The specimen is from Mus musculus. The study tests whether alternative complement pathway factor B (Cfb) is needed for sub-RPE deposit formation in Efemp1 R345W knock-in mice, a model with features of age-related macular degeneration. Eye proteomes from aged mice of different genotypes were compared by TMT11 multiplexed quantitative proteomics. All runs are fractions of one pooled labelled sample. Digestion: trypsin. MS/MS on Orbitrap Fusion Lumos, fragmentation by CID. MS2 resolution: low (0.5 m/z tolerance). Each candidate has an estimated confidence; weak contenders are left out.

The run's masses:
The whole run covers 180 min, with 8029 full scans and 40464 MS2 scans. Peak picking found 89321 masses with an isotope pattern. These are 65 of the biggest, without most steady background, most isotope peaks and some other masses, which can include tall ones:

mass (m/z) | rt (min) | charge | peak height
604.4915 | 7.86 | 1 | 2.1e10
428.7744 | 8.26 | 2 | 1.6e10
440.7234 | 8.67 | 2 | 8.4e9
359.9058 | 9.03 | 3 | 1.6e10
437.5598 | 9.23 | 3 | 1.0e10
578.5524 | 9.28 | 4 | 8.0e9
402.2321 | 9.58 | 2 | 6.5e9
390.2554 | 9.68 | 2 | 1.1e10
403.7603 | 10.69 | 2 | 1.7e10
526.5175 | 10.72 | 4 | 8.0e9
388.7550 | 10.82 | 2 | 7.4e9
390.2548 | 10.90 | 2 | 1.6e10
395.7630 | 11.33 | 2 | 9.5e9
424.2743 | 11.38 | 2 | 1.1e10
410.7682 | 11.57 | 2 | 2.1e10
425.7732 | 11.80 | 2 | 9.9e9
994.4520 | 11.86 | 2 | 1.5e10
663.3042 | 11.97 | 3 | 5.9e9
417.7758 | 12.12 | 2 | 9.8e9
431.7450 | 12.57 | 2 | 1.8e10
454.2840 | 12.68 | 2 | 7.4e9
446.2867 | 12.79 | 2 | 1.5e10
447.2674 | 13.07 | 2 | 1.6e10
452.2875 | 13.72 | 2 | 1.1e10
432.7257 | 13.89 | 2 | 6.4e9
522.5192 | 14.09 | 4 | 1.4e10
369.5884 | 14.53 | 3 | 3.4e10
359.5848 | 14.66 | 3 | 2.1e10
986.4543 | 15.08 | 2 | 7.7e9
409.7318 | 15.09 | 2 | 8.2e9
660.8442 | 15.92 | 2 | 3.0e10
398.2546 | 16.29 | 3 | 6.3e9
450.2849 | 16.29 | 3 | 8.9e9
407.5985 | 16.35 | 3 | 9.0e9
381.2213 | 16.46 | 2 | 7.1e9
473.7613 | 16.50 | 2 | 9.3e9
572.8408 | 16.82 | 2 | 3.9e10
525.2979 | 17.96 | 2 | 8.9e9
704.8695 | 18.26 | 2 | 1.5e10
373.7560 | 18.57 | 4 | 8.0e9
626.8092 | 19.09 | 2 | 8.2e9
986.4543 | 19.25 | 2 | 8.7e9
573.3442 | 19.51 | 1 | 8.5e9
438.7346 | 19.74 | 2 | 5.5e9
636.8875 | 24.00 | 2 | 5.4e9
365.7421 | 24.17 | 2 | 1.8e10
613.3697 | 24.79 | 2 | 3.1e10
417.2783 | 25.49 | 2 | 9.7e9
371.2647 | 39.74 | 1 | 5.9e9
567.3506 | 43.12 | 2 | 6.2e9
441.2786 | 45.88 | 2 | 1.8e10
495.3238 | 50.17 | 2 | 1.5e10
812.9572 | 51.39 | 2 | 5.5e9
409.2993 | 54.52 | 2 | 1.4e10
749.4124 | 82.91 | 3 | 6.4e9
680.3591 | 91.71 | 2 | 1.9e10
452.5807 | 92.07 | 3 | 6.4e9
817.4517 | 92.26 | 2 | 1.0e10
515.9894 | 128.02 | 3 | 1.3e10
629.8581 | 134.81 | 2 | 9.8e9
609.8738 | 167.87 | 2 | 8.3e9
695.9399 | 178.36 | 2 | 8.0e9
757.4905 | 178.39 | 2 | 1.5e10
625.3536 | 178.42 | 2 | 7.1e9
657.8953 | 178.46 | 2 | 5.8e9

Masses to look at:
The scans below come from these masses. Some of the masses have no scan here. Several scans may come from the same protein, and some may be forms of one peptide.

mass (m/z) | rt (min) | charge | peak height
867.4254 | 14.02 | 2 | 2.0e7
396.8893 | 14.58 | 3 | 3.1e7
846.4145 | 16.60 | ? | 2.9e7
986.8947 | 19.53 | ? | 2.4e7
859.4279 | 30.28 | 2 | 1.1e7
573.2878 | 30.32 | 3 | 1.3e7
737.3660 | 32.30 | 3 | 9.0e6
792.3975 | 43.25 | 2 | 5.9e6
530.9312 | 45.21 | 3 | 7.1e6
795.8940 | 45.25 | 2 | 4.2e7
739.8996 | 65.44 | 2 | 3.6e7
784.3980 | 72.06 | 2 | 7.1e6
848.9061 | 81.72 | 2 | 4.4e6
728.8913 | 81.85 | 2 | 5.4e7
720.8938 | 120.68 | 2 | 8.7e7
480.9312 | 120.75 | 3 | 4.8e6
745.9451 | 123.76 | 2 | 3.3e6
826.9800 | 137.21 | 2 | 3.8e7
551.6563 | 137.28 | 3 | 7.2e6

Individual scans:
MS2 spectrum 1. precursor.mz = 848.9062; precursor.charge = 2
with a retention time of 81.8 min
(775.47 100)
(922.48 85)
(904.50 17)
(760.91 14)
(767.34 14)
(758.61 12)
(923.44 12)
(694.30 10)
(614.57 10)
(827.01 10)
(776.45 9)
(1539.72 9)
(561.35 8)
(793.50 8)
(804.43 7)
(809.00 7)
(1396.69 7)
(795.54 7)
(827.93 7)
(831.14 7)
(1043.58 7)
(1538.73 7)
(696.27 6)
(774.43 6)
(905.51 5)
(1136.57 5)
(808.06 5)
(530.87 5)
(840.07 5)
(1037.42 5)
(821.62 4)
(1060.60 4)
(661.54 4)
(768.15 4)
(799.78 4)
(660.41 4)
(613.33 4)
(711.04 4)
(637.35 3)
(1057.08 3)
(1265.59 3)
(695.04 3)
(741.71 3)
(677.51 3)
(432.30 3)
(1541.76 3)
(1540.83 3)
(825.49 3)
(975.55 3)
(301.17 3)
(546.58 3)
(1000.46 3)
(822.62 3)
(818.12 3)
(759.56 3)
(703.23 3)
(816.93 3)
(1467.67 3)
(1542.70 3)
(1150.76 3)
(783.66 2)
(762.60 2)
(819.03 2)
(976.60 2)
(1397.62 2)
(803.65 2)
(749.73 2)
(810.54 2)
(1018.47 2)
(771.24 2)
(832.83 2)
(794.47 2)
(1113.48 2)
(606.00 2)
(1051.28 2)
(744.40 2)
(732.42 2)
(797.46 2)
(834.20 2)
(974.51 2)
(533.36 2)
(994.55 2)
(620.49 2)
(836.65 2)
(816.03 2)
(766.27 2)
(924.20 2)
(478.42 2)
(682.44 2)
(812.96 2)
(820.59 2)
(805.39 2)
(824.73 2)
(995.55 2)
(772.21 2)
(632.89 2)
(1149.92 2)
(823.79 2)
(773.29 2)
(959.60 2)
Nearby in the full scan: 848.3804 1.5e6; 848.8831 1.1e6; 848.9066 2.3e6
Match: [TMT6plex]-AMEVDERPTEQY, confident
Protein: 26S proteasome regulatory subunit 6A (Psmc3, O88685)
Fragment annotation: 301.17: b1+ | 432.30: b2+ | 533.36: a3+ | 561.35: b3+ | 637.35: y5+ | 660.41: b4+ | 694.30: b10++ | 758.61: b11++ | 775.47: b5+ | 793.50: y6+ | 794.47: y6+ iso1 | 904.50: b6+ | 922.48: y7+ | 923.44: y7+ iso1 | 1037.42: y8+ | 1043.58: b7-NH3+ | 1060.60: b7+ | 1136.57: y9+ | 1265.59: y10+ | 1396.69: y11+ | 1397.62: y11+ iso1

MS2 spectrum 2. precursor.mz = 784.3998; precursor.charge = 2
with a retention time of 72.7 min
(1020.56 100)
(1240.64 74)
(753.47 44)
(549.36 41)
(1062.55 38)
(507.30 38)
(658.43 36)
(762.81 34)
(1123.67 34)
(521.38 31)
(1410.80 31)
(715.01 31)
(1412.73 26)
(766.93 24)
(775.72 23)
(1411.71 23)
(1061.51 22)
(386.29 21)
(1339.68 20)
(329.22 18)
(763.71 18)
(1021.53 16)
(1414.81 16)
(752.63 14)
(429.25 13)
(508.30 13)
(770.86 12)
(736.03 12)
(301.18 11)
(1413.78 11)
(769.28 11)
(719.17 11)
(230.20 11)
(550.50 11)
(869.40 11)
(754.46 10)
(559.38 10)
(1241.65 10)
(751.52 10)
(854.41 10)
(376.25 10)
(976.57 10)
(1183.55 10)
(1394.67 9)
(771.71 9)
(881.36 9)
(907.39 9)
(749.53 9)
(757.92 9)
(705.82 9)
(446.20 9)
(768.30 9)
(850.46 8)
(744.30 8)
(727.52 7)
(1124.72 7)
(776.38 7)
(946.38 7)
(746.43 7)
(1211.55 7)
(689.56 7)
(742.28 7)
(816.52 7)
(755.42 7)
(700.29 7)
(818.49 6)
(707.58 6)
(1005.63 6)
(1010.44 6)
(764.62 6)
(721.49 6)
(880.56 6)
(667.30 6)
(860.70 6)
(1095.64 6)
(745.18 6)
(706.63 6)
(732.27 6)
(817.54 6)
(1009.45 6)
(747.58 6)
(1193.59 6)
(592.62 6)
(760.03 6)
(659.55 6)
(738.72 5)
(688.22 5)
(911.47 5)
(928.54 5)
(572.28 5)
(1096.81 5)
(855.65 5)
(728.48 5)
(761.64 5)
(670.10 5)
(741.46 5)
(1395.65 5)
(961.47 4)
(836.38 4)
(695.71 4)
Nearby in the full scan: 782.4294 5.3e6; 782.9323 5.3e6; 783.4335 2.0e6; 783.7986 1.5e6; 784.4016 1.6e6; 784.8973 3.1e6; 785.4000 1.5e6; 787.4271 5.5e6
Match: [TMT6plex]-VTEEEEDMK[TMT6plex], probable
Protein: HIRA-interacting protein 3 (Hirip3, Q8BLH7)
Fragment annotation: 301.18: a1+ | 329.22: b1+ | 376.25: y1+ | 507.30: y2+ | 508.30: y2+ iso1 | 559.38: b3+ | 688.22: b4+ | 751.52: y4+ | 775.72: precursor-H2O++ | 880.56: y5+ | 928.54: b6-H2O+ | 946.38: b6+ | 1009.45: y6+ | 1061.51: b7+

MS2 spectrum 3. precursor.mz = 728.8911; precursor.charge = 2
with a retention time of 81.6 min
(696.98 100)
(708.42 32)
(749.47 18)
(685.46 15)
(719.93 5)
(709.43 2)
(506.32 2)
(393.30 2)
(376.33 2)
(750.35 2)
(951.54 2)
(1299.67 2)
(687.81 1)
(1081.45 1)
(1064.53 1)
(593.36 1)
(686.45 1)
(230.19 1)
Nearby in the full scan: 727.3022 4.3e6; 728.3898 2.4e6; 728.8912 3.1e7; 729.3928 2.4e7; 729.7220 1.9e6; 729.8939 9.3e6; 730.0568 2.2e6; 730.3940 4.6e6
Match: [TMT6plex]-YLSDPM[Oxidation]EK[TMT6plex], confident
Protein: Synaptoporin (Synpr, Q8BGN8)
Fragment annotation: 376.33: y1+ | 393.30: b1+ | 506.32: b2+ | 593.36: b3+ | 708.42: b4+ | 709.43: b4+ iso1 | 719.93: precursor-H2O++ | 749.47: y4+ | 750.35: y4+ iso1 | 951.54: y6+ | 1081.45: b7+

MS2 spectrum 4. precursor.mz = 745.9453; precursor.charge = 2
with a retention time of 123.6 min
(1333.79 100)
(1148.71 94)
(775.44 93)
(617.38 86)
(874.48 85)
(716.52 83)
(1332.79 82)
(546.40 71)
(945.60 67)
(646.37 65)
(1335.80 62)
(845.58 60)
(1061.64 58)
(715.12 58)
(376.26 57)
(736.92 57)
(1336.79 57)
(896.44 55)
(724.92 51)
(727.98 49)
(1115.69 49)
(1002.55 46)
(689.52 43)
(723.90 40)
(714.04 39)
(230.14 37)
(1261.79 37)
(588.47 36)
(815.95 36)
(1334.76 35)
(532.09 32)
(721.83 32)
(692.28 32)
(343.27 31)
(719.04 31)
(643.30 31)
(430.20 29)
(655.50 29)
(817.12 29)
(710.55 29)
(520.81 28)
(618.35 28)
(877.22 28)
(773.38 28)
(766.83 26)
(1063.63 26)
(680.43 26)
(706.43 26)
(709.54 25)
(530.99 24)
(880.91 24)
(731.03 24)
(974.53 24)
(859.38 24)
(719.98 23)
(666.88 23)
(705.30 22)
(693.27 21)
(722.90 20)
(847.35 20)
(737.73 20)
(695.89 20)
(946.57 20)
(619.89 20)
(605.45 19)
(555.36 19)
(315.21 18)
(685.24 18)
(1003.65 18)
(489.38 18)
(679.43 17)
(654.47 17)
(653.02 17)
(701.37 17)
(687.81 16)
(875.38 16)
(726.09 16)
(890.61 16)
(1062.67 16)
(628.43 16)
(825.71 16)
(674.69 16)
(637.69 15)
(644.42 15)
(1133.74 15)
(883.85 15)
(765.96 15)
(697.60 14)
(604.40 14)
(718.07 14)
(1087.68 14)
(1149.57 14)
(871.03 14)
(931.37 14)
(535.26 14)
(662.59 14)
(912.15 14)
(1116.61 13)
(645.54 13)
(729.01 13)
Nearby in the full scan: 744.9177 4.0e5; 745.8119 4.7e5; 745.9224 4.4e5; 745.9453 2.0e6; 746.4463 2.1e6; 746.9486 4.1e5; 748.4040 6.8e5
Match: [TMT6plex]-LSSEEVAGLK[TMT6plex], confident
Protein: tRNA (uracil-5-)-methyltransferase homolog A (Trmt2a, Q8BNV1)
Fragment annotation: 315.21: a1+ | 343.27: b1+ | 376.26: y1+ | 430.20: b2+ | 489.38: y2+ or a3+ | 546.40: y3+ | 617.38: y4+ | 628.43: b4-H2O+ | 646.37: b4+ | 716.52: y5+ | 736.92: precursor-H2O++ | 775.44: b5+ | 845.58: y6+ | 874.48: b6+ | 875.38: b6+ iso1 | 945.60: b7+ | 946.57: b7+ iso1 | 974.53: y7+ | 1002.55: b8+ | 1003.65: b8+ iso1 | 1061.64: y8+ | 1062.67: y8+ iso1 | 1087.68: a9+ | 1115.69: b9+ | 1116.61: b9+ iso1 | 1148.71: y9+ | 1149.57: y9+ iso1

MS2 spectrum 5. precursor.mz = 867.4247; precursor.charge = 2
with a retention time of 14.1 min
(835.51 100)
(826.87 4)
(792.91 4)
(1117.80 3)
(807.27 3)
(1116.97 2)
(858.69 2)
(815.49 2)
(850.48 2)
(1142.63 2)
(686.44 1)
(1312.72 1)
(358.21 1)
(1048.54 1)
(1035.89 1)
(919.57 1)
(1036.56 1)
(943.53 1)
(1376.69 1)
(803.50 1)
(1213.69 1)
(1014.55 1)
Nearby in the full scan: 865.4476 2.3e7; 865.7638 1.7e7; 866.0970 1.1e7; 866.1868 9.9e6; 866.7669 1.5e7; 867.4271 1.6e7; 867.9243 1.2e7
Match: [TMT6plex]-QAQEEQAQAM[Oxidation]QAR, probable
Protein: Laminin subunit beta-3 (Lamb3, Q61087)
Fragment annotation: 686.44: b4+ | 815.49: b5+ | 943.53: b6+ | 1014.55: b7+ | 1142.63: b8+ | 1213.69: b9+

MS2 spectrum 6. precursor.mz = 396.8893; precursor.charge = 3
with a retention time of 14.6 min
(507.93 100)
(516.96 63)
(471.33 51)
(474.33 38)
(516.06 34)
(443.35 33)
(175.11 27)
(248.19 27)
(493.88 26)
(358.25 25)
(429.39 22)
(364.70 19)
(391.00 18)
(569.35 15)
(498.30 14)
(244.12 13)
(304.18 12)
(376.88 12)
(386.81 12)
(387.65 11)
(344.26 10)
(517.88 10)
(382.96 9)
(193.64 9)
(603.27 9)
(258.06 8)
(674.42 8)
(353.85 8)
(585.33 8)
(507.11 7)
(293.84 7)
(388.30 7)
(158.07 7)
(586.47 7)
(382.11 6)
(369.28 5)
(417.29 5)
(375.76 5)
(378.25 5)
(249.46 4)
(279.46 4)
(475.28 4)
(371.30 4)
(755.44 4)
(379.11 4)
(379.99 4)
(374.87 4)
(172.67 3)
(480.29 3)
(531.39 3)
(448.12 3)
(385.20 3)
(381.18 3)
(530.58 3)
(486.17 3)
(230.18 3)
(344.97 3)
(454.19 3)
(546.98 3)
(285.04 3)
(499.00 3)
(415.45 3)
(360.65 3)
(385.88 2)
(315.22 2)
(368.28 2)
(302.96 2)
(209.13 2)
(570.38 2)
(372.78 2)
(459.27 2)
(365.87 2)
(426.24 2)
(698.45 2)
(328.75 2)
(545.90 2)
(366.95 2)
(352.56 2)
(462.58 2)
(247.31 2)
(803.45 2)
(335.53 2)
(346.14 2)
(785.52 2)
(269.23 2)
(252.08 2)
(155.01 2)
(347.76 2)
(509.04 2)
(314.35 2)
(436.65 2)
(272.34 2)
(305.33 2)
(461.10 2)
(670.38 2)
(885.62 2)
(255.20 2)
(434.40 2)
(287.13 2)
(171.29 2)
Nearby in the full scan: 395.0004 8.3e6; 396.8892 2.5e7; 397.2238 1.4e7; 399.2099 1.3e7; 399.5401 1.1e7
Match: [TMT6plex]-REAEGLER, confident
Protein: Laminin subunit beta-3 (Lamb3, Q61087)
Fragment annotation: 175.11: y1+ | 193.64: b1++ | 258.06: b2++ | 304.18: y2+ | 358.25: b4++ or a1+ | 386.81: b5++ | 391.00: precursor-H2O+++ | 417.29: y3+ | 443.35: b6++ | 474.33: y4+ | 475.28: y4+ iso1 | 498.30: b2-NH3+ | 507.93: b7++ | 569.35: b3-NH3+ | 570.38: b3-NH3+ iso1 | 603.27: y5+ | 674.42: y6+

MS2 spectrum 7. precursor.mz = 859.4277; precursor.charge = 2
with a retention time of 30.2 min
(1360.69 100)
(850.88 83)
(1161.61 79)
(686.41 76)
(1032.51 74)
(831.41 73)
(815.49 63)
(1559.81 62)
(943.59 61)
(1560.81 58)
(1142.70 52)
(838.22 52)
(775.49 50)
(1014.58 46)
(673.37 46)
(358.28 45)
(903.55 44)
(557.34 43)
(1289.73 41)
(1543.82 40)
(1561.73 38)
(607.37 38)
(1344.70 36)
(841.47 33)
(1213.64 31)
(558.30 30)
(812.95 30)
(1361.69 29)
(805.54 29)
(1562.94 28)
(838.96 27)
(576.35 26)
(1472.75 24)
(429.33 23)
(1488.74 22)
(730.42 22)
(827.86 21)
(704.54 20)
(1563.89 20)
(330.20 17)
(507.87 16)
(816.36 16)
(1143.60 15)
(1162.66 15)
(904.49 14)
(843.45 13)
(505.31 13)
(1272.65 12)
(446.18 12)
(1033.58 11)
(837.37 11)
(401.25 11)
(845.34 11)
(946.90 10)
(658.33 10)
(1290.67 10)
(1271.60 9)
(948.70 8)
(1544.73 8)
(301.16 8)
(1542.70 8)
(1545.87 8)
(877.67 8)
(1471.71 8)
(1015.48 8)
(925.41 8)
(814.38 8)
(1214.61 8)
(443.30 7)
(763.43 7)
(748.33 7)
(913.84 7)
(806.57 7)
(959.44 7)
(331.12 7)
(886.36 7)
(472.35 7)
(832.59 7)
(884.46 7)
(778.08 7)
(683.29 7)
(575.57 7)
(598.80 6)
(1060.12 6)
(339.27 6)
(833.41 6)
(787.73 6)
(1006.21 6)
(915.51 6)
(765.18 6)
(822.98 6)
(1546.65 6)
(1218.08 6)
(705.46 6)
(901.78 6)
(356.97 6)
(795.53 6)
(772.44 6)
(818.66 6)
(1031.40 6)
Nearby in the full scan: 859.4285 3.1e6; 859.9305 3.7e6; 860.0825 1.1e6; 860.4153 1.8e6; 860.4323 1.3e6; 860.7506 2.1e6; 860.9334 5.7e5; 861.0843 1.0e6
Against scan 5, the neutral mass is about 15.99 Da lighter. Recurring here: scan 5's b4+, b5+, b6+, b7+, b8+ and b9+.
Match: [TMT6plex]-QAQEEQAQAMQAR, confident
Protein: Laminin subunit beta-3 (Lamb3, Q61087)
Fragment annotation: 330.20: a1+ | 358.28: b1+ | 401.25: a2+ | 429.33: b2+ | 505.31: y4+ | 557.34: b3+ | 576.35: y5+ | 686.41: b4+ | 704.54: y6+ | 705.46: y6+ iso1 | 775.49: y7+ | 815.49: b5+ | 816.36: b5+ iso1 | 850.88: precursor-H2O++ | 903.55: y8+ | 904.49: y8+ iso1 | 915.51: a6+ | 943.59: b6+ | 1014.58: b7+ | 1032.51: y9+ | 1033.58: y9+ iso1 | 1142.70: b8+ | 1161.61: y10+ | 1162.66: y10+ iso1 | 1213.64: b9+ | 1214.61: b9+ iso1 | 1272.65: y11-NH3+ | 1289.73: y11+ | 1290.67: y11+ iso1 | 1344.70: b10+ | 1360.69: y12+ | 1361.69: y12+ iso1 | 1472.75: b11+ | 1543.82: b12+ | 1544.73: b12+ iso1

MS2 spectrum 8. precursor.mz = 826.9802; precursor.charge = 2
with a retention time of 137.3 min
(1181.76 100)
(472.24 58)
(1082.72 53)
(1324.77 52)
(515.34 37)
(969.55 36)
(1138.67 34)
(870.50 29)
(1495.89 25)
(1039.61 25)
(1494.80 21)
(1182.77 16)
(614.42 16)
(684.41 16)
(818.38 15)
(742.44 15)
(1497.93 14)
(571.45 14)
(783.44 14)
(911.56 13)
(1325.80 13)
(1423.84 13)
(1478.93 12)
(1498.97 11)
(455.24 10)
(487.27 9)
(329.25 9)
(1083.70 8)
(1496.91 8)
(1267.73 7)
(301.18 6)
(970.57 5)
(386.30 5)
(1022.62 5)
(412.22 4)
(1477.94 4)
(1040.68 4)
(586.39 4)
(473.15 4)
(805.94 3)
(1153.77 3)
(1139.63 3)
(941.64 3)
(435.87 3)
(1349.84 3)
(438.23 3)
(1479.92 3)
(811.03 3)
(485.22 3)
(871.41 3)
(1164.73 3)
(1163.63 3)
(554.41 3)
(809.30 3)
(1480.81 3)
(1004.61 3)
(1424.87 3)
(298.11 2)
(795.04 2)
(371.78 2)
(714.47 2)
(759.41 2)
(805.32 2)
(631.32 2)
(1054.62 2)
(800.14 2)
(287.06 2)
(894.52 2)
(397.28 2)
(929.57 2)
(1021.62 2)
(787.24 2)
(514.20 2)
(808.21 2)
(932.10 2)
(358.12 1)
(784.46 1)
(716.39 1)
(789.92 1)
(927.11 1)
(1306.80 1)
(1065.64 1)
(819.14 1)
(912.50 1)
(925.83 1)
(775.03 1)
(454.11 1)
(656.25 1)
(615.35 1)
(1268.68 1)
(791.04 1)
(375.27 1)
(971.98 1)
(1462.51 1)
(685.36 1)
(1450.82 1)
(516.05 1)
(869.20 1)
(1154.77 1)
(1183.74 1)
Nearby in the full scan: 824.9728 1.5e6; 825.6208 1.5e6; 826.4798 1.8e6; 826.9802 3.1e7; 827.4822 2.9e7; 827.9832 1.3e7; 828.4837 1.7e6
Match: [TMT6plex]-VGEVQQVLVPAER, confident
Protein: Laminin subunit beta-3 (Lamb3, Q61087)
Fragment annotation: 301.18: a1+ | 329.25: b1+ | 386.30: b2+ | 455.24: y4-NH3+ | 472.24: y4+ | 473.15: y4+ iso1 | 487.27: a3+ | 515.34: b3+ | 554.41: y5-NH3+ | 571.45: y5+ | 586.39: a4+ | 614.42: b4+ | 615.35: b4+ iso1 | 684.41: y6+ | 685.36: y6+ iso1 | 714.47: a5+ | 742.44: b5+ | 783.44: y7+ | 784.46: y7+ iso1 | 870.50: b6+ | 871.41: b6+ iso1 | 911.56: y8+ | 912.50: y8+ iso1 | 941.64: a7+ | 969.55: b7+ | 970.57: b7+ iso1 | 1022.62: y9-NH3+ | 1039.61: y9+ | 1040.68: y9+ iso1 | 1054.62: a8+ | 1082.72: b8+ | 1083.70: b8+ iso1 | 1138.67: y10+ | 1139.63: y10+ iso1 | 1153.77: a9+ | 1163.63: b9-H2O+ | 1164.73: b9-NH3+ | 1181.76: b9+ | 1182.77: b9+ iso1 | 1267.73: y11+ | 1268.68: y11+ iso1 | 1324.77: y12+ | 1325.80: y12+ iso1 | 1349.84: b11+ | 1478.93: b12+ | 1479.92: b12+ iso1

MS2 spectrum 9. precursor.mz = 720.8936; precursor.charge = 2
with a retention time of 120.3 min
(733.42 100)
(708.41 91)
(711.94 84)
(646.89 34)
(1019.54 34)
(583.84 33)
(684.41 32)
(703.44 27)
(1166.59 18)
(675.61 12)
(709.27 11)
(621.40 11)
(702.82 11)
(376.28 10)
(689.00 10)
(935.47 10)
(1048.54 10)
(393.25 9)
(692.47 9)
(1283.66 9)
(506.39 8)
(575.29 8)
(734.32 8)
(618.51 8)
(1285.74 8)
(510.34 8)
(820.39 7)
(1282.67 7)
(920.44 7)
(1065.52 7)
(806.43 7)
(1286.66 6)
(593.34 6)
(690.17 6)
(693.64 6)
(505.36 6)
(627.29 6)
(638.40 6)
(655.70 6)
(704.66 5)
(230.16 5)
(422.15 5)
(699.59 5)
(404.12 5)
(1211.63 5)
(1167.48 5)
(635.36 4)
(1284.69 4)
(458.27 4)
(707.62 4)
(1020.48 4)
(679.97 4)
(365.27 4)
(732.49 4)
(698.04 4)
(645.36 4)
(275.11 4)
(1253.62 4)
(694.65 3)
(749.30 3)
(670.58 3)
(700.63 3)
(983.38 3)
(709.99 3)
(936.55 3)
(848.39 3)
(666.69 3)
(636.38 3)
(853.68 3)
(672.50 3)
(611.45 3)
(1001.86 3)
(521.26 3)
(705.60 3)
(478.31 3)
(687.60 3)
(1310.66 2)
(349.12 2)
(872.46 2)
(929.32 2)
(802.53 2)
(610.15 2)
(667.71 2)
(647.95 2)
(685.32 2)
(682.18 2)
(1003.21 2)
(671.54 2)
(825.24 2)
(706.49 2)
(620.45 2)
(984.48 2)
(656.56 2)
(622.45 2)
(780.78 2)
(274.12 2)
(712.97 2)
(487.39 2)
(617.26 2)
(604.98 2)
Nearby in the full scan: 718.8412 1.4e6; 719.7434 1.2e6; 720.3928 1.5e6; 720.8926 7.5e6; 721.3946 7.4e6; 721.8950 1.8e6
Relative to scan 3, this peptide measures about 16.00 Da lighter. Shared peaks include that scan's b1+, b2+, b3+, b4+ and y1+. Shifted by that mass: that scan's b7+ to 1065.52, y4+ to 733.42, y6+ to 935.47.
Match: [TMT6plex]-YLSDPMEK[TMT6plex], confident
Protein: Synaptoporin (Synpr, Q8BGN8)
Fragment annotation: 365.27: a1+ | 376.28: y1+ | 393.25: b1+ | 478.31: a2+ | 505.36: y2+ | 506.39: b2+ | 575.29: b3-H2O+ | 593.34: b3+ | 636.38: y3+ | 708.41: b4+ | 709.27: b4+ iso1 | 711.94: precursor-H2O++ | 733.42: y4+ | 734.32: y4+ iso1 | 848.39: y5+ | 935.47: y6+ | 1048.54: y7+ | 1065.52: b7+

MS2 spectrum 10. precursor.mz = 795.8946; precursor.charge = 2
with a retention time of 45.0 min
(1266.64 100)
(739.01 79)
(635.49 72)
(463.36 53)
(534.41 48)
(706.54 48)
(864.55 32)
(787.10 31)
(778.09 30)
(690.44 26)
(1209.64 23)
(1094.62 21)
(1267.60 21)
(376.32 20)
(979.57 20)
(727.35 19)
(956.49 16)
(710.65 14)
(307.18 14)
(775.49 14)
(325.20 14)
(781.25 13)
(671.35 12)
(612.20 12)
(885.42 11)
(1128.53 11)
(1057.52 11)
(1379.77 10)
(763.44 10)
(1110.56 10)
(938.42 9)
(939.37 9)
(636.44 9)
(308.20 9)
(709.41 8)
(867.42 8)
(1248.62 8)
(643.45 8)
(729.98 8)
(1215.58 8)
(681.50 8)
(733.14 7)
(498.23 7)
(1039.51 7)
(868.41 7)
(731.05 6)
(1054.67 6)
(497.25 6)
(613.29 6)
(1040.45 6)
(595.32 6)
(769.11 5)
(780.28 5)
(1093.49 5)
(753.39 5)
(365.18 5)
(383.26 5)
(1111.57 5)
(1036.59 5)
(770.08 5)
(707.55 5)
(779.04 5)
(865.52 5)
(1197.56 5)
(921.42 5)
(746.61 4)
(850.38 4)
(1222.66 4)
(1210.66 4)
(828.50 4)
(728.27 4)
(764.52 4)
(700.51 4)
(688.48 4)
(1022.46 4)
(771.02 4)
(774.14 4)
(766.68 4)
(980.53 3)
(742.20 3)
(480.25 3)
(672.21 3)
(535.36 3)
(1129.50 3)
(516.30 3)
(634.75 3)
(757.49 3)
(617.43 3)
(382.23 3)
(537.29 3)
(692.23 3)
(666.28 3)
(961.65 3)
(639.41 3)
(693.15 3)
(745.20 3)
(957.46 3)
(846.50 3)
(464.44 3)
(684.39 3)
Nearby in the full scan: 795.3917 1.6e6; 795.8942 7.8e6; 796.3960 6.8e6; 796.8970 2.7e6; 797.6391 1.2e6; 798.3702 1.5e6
Match: NPLGDDDASATASK[TMT6plex], confident
Protein: Rhodopsin (Rho, P15409)
Fragment annotation: 307.18: b3-H2O+ | 325.20: b3+ | 365.18: b4-NH3+ | 376.32: y1+ | 382.23: b4+ | 463.36: y2+ | 464.44: y2+ iso1 | 480.25: b5-NH3+ | 497.25: b5+ | 534.41: y3+ | 535.36: y3+ iso1 | 595.32: b6-NH3+ | 612.20: b6+ | 613.29: b6+ iso1 | 617.43: y4-H2O+ | 635.49: y4+ | 636.44: y4+ iso1 | 688.48: y5-H2O+ | 690.44: y12++ | 706.54: y5+ | 707.55: y5+ iso1 | 709.41: b7-H2O+ | 727.35: b7+ | 728.27: b7+ iso1 | 739.01: y13++ | 775.49: y6-H2O+ | 780.28: b8-H2O+ | 787.10: precursor-H2O++ | 846.50: y7-H2O+ | 864.55: y7+ | 865.52: y7+ iso1 | 867.42: b9-H2O+ | 885.42: b9+ | 938.42: b10-H2O+ | 956.49: b10+ | 957.46: b10+ iso1 | 961.65: y8-H2O+ | 979.57: y8+ | 980.53: y8+ iso1 | 1039.51: b11-H2O+ | 1057.52: b11+ | 1094.62: y9+ | 1110.56: b12-H2O+ | 1128.53: b12+ | 1129.50: b12+ iso1 | 1197.56: b13-H2O+ | 1209.64: y10+ | 1210.66: y10+ iso1 | 1215.58: b13+ | 1248.62: y11-H2O+ | 1266.64: y11+ | 1267.60: y11+ iso1 | 1379.77: y12+

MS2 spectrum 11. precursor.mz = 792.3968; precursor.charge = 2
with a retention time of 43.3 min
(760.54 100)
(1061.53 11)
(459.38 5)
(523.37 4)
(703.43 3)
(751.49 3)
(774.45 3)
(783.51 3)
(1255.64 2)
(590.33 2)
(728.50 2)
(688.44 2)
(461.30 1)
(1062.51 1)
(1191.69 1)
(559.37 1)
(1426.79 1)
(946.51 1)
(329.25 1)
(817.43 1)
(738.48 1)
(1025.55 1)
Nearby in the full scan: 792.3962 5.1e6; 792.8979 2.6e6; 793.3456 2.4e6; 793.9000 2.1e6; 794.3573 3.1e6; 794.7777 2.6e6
Relative to scan 2, this peptide measures about 15.99 Da heavier. Shared peaks include scan 2's b1+, b3+, b4+, b6+ and b7+. Shifted by that mass: scan 2's y2+ to 523.37, y6+ to 1025.55.
Match: [TMT6plex]-VTEEEEDM[Oxidation]K[TMT6plex], probable
Protein: HIRA-interacting protein 3 (Hirip3, Q8BLH7)
Fragment annotation: 329.25: b1+ | 523.37: y2+ | 559.37: b3+ | 688.44: b4+ | 783.51: precursor-H2O++ | 817.43: b5+ | 946.51: b6+ | 1025.55: y6+ | 1061.53: b7+ | 1062.51: b7+ iso1 | 1255.64: y8+

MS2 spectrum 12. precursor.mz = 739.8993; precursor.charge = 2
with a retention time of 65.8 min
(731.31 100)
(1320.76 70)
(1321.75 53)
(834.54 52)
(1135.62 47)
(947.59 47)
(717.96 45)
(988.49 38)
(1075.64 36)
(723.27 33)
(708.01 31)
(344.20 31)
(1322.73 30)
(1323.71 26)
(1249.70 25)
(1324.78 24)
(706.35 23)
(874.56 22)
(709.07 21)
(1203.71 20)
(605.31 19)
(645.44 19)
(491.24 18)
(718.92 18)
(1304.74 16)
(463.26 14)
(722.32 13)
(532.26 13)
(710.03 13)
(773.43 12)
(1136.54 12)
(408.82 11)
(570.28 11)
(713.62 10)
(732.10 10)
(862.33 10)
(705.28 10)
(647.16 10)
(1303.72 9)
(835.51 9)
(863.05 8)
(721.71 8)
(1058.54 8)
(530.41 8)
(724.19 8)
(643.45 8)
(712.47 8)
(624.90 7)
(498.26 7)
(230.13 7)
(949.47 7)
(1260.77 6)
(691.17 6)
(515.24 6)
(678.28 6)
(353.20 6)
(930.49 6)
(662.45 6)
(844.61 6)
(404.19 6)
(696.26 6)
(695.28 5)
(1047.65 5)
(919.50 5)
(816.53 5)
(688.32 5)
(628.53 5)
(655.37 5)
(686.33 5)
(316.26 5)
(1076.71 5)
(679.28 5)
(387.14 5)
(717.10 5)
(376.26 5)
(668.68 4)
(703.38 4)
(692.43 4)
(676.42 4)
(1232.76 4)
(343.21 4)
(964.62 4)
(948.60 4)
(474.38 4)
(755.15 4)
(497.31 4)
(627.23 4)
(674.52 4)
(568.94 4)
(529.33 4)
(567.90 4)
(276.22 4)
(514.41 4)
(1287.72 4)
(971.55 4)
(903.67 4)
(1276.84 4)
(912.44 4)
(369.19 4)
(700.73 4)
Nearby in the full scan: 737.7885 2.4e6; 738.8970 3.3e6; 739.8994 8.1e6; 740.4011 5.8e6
Match: [TMT6plex]-NFNTQLQQTR, confident
Protein: Laminin subunit beta-3 (Lamb3, Q61087)
Fragment annotation: 276.22: y2+ | 316.26: a1+ | 344.20: b1+ | 404.19: y3+ | 463.26: a2+ | 474.38: b2-NH3+ | 491.24: b2+ | 514.41: y4-H2O+ | 515.24: y4-NH3+ | 532.26: y4+ | 605.31: b3+ | 645.44: y5+ | 688.32: b4-H2O+ | 706.35: b4+ | 731.31: precursor-H2O++ | 773.43: y6+ | 816.53: b5-H2O+ | 834.54: b5+ | 835.51: b5+ iso1 | 874.56: y7+ | 930.49: b6-NH3+ | 947.59: b6+ | 948.60: b6+ iso1 | 971.55: y8-NH3+ | 988.49: y8+ | 1047.65: a7+ | 1058.54: b7-NH3+ | 1075.64: b7+ | 1076.71: b7+ iso1 | 1135.62: y9+ | 1136.54: y9+ iso1 | 1203.71: b8+ | 1287.72: b9-NH3+ | 1304.74: b9+

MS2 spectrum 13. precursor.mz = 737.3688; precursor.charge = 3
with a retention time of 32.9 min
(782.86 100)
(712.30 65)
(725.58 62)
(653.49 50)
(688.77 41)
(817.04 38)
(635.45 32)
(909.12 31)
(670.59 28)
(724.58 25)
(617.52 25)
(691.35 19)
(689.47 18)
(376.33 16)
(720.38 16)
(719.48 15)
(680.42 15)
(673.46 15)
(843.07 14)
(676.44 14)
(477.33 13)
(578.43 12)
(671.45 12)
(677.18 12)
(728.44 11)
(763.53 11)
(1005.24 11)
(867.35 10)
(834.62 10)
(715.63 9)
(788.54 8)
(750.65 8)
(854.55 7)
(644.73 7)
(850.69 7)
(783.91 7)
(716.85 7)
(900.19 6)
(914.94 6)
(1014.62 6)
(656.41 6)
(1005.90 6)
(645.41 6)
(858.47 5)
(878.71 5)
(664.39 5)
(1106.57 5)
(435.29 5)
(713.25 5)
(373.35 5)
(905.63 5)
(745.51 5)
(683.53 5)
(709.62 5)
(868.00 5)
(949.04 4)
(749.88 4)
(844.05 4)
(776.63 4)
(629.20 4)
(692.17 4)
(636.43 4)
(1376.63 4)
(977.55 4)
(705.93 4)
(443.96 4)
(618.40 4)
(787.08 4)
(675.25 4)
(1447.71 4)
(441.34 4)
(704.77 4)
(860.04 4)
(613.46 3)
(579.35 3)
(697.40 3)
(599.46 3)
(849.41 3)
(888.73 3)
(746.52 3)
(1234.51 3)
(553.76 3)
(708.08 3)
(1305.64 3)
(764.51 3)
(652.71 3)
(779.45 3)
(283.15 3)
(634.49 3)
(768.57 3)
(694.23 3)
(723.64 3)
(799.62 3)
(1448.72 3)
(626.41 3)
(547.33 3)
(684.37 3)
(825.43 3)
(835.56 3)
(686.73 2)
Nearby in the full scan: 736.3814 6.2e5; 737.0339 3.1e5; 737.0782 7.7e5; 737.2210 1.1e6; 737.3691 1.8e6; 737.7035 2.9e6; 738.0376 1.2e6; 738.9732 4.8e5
Match: [TMT6plex]-DDSNSTQEQAAAQGTTK[TMT6plex], confident
Protein: HIRA-interacting protein 3 (Hirip3, Q8BLH7)
Fragment annotation: 376.33: y1+ | 477.33: y2+ | 547.33: b3+ | 578.43: y3+ | 579.35: y3+ iso1 | 617.52: y10++ or y4-H2O+ | 635.45: y4+ | 636.43: y4+ iso1 | 653.49: b10++ | 688.77: b11++ | 715.63: b12-H2O++ | 720.38: a5+ | 724.58: b12++ | 745.51: y5-H2O+ | 763.53: y5+ | 764.51: y5+ iso1 | 788.54: b13++ | 817.04: b14++ | 834.62: y6+ | 835.56: y6+ iso1 | 849.41: b6+ | 867.35: b15++ or y15-H2O++ | 905.63: y7+ | 909.12: b16-H2O++ | 977.55: b7+ | 1106.57: b8+ | 1234.51: b9+ | 1305.64: b10+ | 1376.63: b11+ | 1447.71: b12+ | 1448.72: b12+ iso1

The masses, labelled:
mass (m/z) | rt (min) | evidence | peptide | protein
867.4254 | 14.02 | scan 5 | [TMT6plex]-QAQEEQAQAM[Oxidation]QAR | Lamb3
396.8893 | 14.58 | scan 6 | [TMT6plex]-REAEGLER | Lamb3
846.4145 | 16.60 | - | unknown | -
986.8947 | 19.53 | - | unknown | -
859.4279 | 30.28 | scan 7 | [TMT6plex]-QAQEEQAQAMQAR | Lamb3
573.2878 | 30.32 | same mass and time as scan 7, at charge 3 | [TMT6plex]-QAQEEQAQAMQAR | Lamb3
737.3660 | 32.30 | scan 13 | [TMT6plex]-DDSNSTQEQAAAQGTTK[TMT6plex] | Hirip3
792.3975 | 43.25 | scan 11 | [TMT6plex]-VTEEEEDM[Oxidation]K[TMT6plex] | Hirip3
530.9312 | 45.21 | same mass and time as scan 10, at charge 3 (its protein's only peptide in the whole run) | NPLGDDDASATASK[TMT6plex] | Rho (rests on one peptide)
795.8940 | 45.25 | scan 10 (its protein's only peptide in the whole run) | NPLGDDDASATASK[TMT6plex] | Rho (rests on one peptide)
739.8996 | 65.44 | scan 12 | [TMT6plex]-NFNTQLQQTR | Lamb3
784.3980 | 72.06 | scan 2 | [TMT6plex]-VTEEEEDMK[TMT6plex] | Hirip3
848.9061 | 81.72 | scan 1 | [TMT6plex]-AMEVDERPTEQY | Psmc3
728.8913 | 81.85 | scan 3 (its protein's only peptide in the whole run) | [TMT6plex]-YLSDPM[Oxidation]EK[TMT6plex] | Synpr (rests on one peptide)
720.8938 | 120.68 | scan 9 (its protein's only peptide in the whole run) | [TMT6plex]-YLSDPMEK[TMT6plex] | Synpr (rests on one peptide)
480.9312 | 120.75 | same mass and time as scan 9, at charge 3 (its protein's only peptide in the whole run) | [TMT6plex]-YLSDPMEK[TMT6plex] | Synpr (rests on one peptide)
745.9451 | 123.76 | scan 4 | [TMT6plex]-LSSEEVAGLK[TMT6plex] | Trmt2a
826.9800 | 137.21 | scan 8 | [TMT6plex]-VGEVQQVLVPAER | Lamb3
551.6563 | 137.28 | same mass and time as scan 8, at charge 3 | [TMT6plex]-VGEVQQVLVPAER | Lamb3

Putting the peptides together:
- Scans 2, 11 and 13: 2 peptides of HIRA-interacting protein 3 (Hirip3, Q8BLH7). These scans cover residues 166-174 and 362-378 of its 601 residues.
- Scans 5, 6, 7, 8 and 12: 4 peptides of Laminin subunit beta-3 (Lamb3, Q61087). These scans cover residues 744-751, 837-846, 1011-1023 and 1045-1057 of its 1168 residues.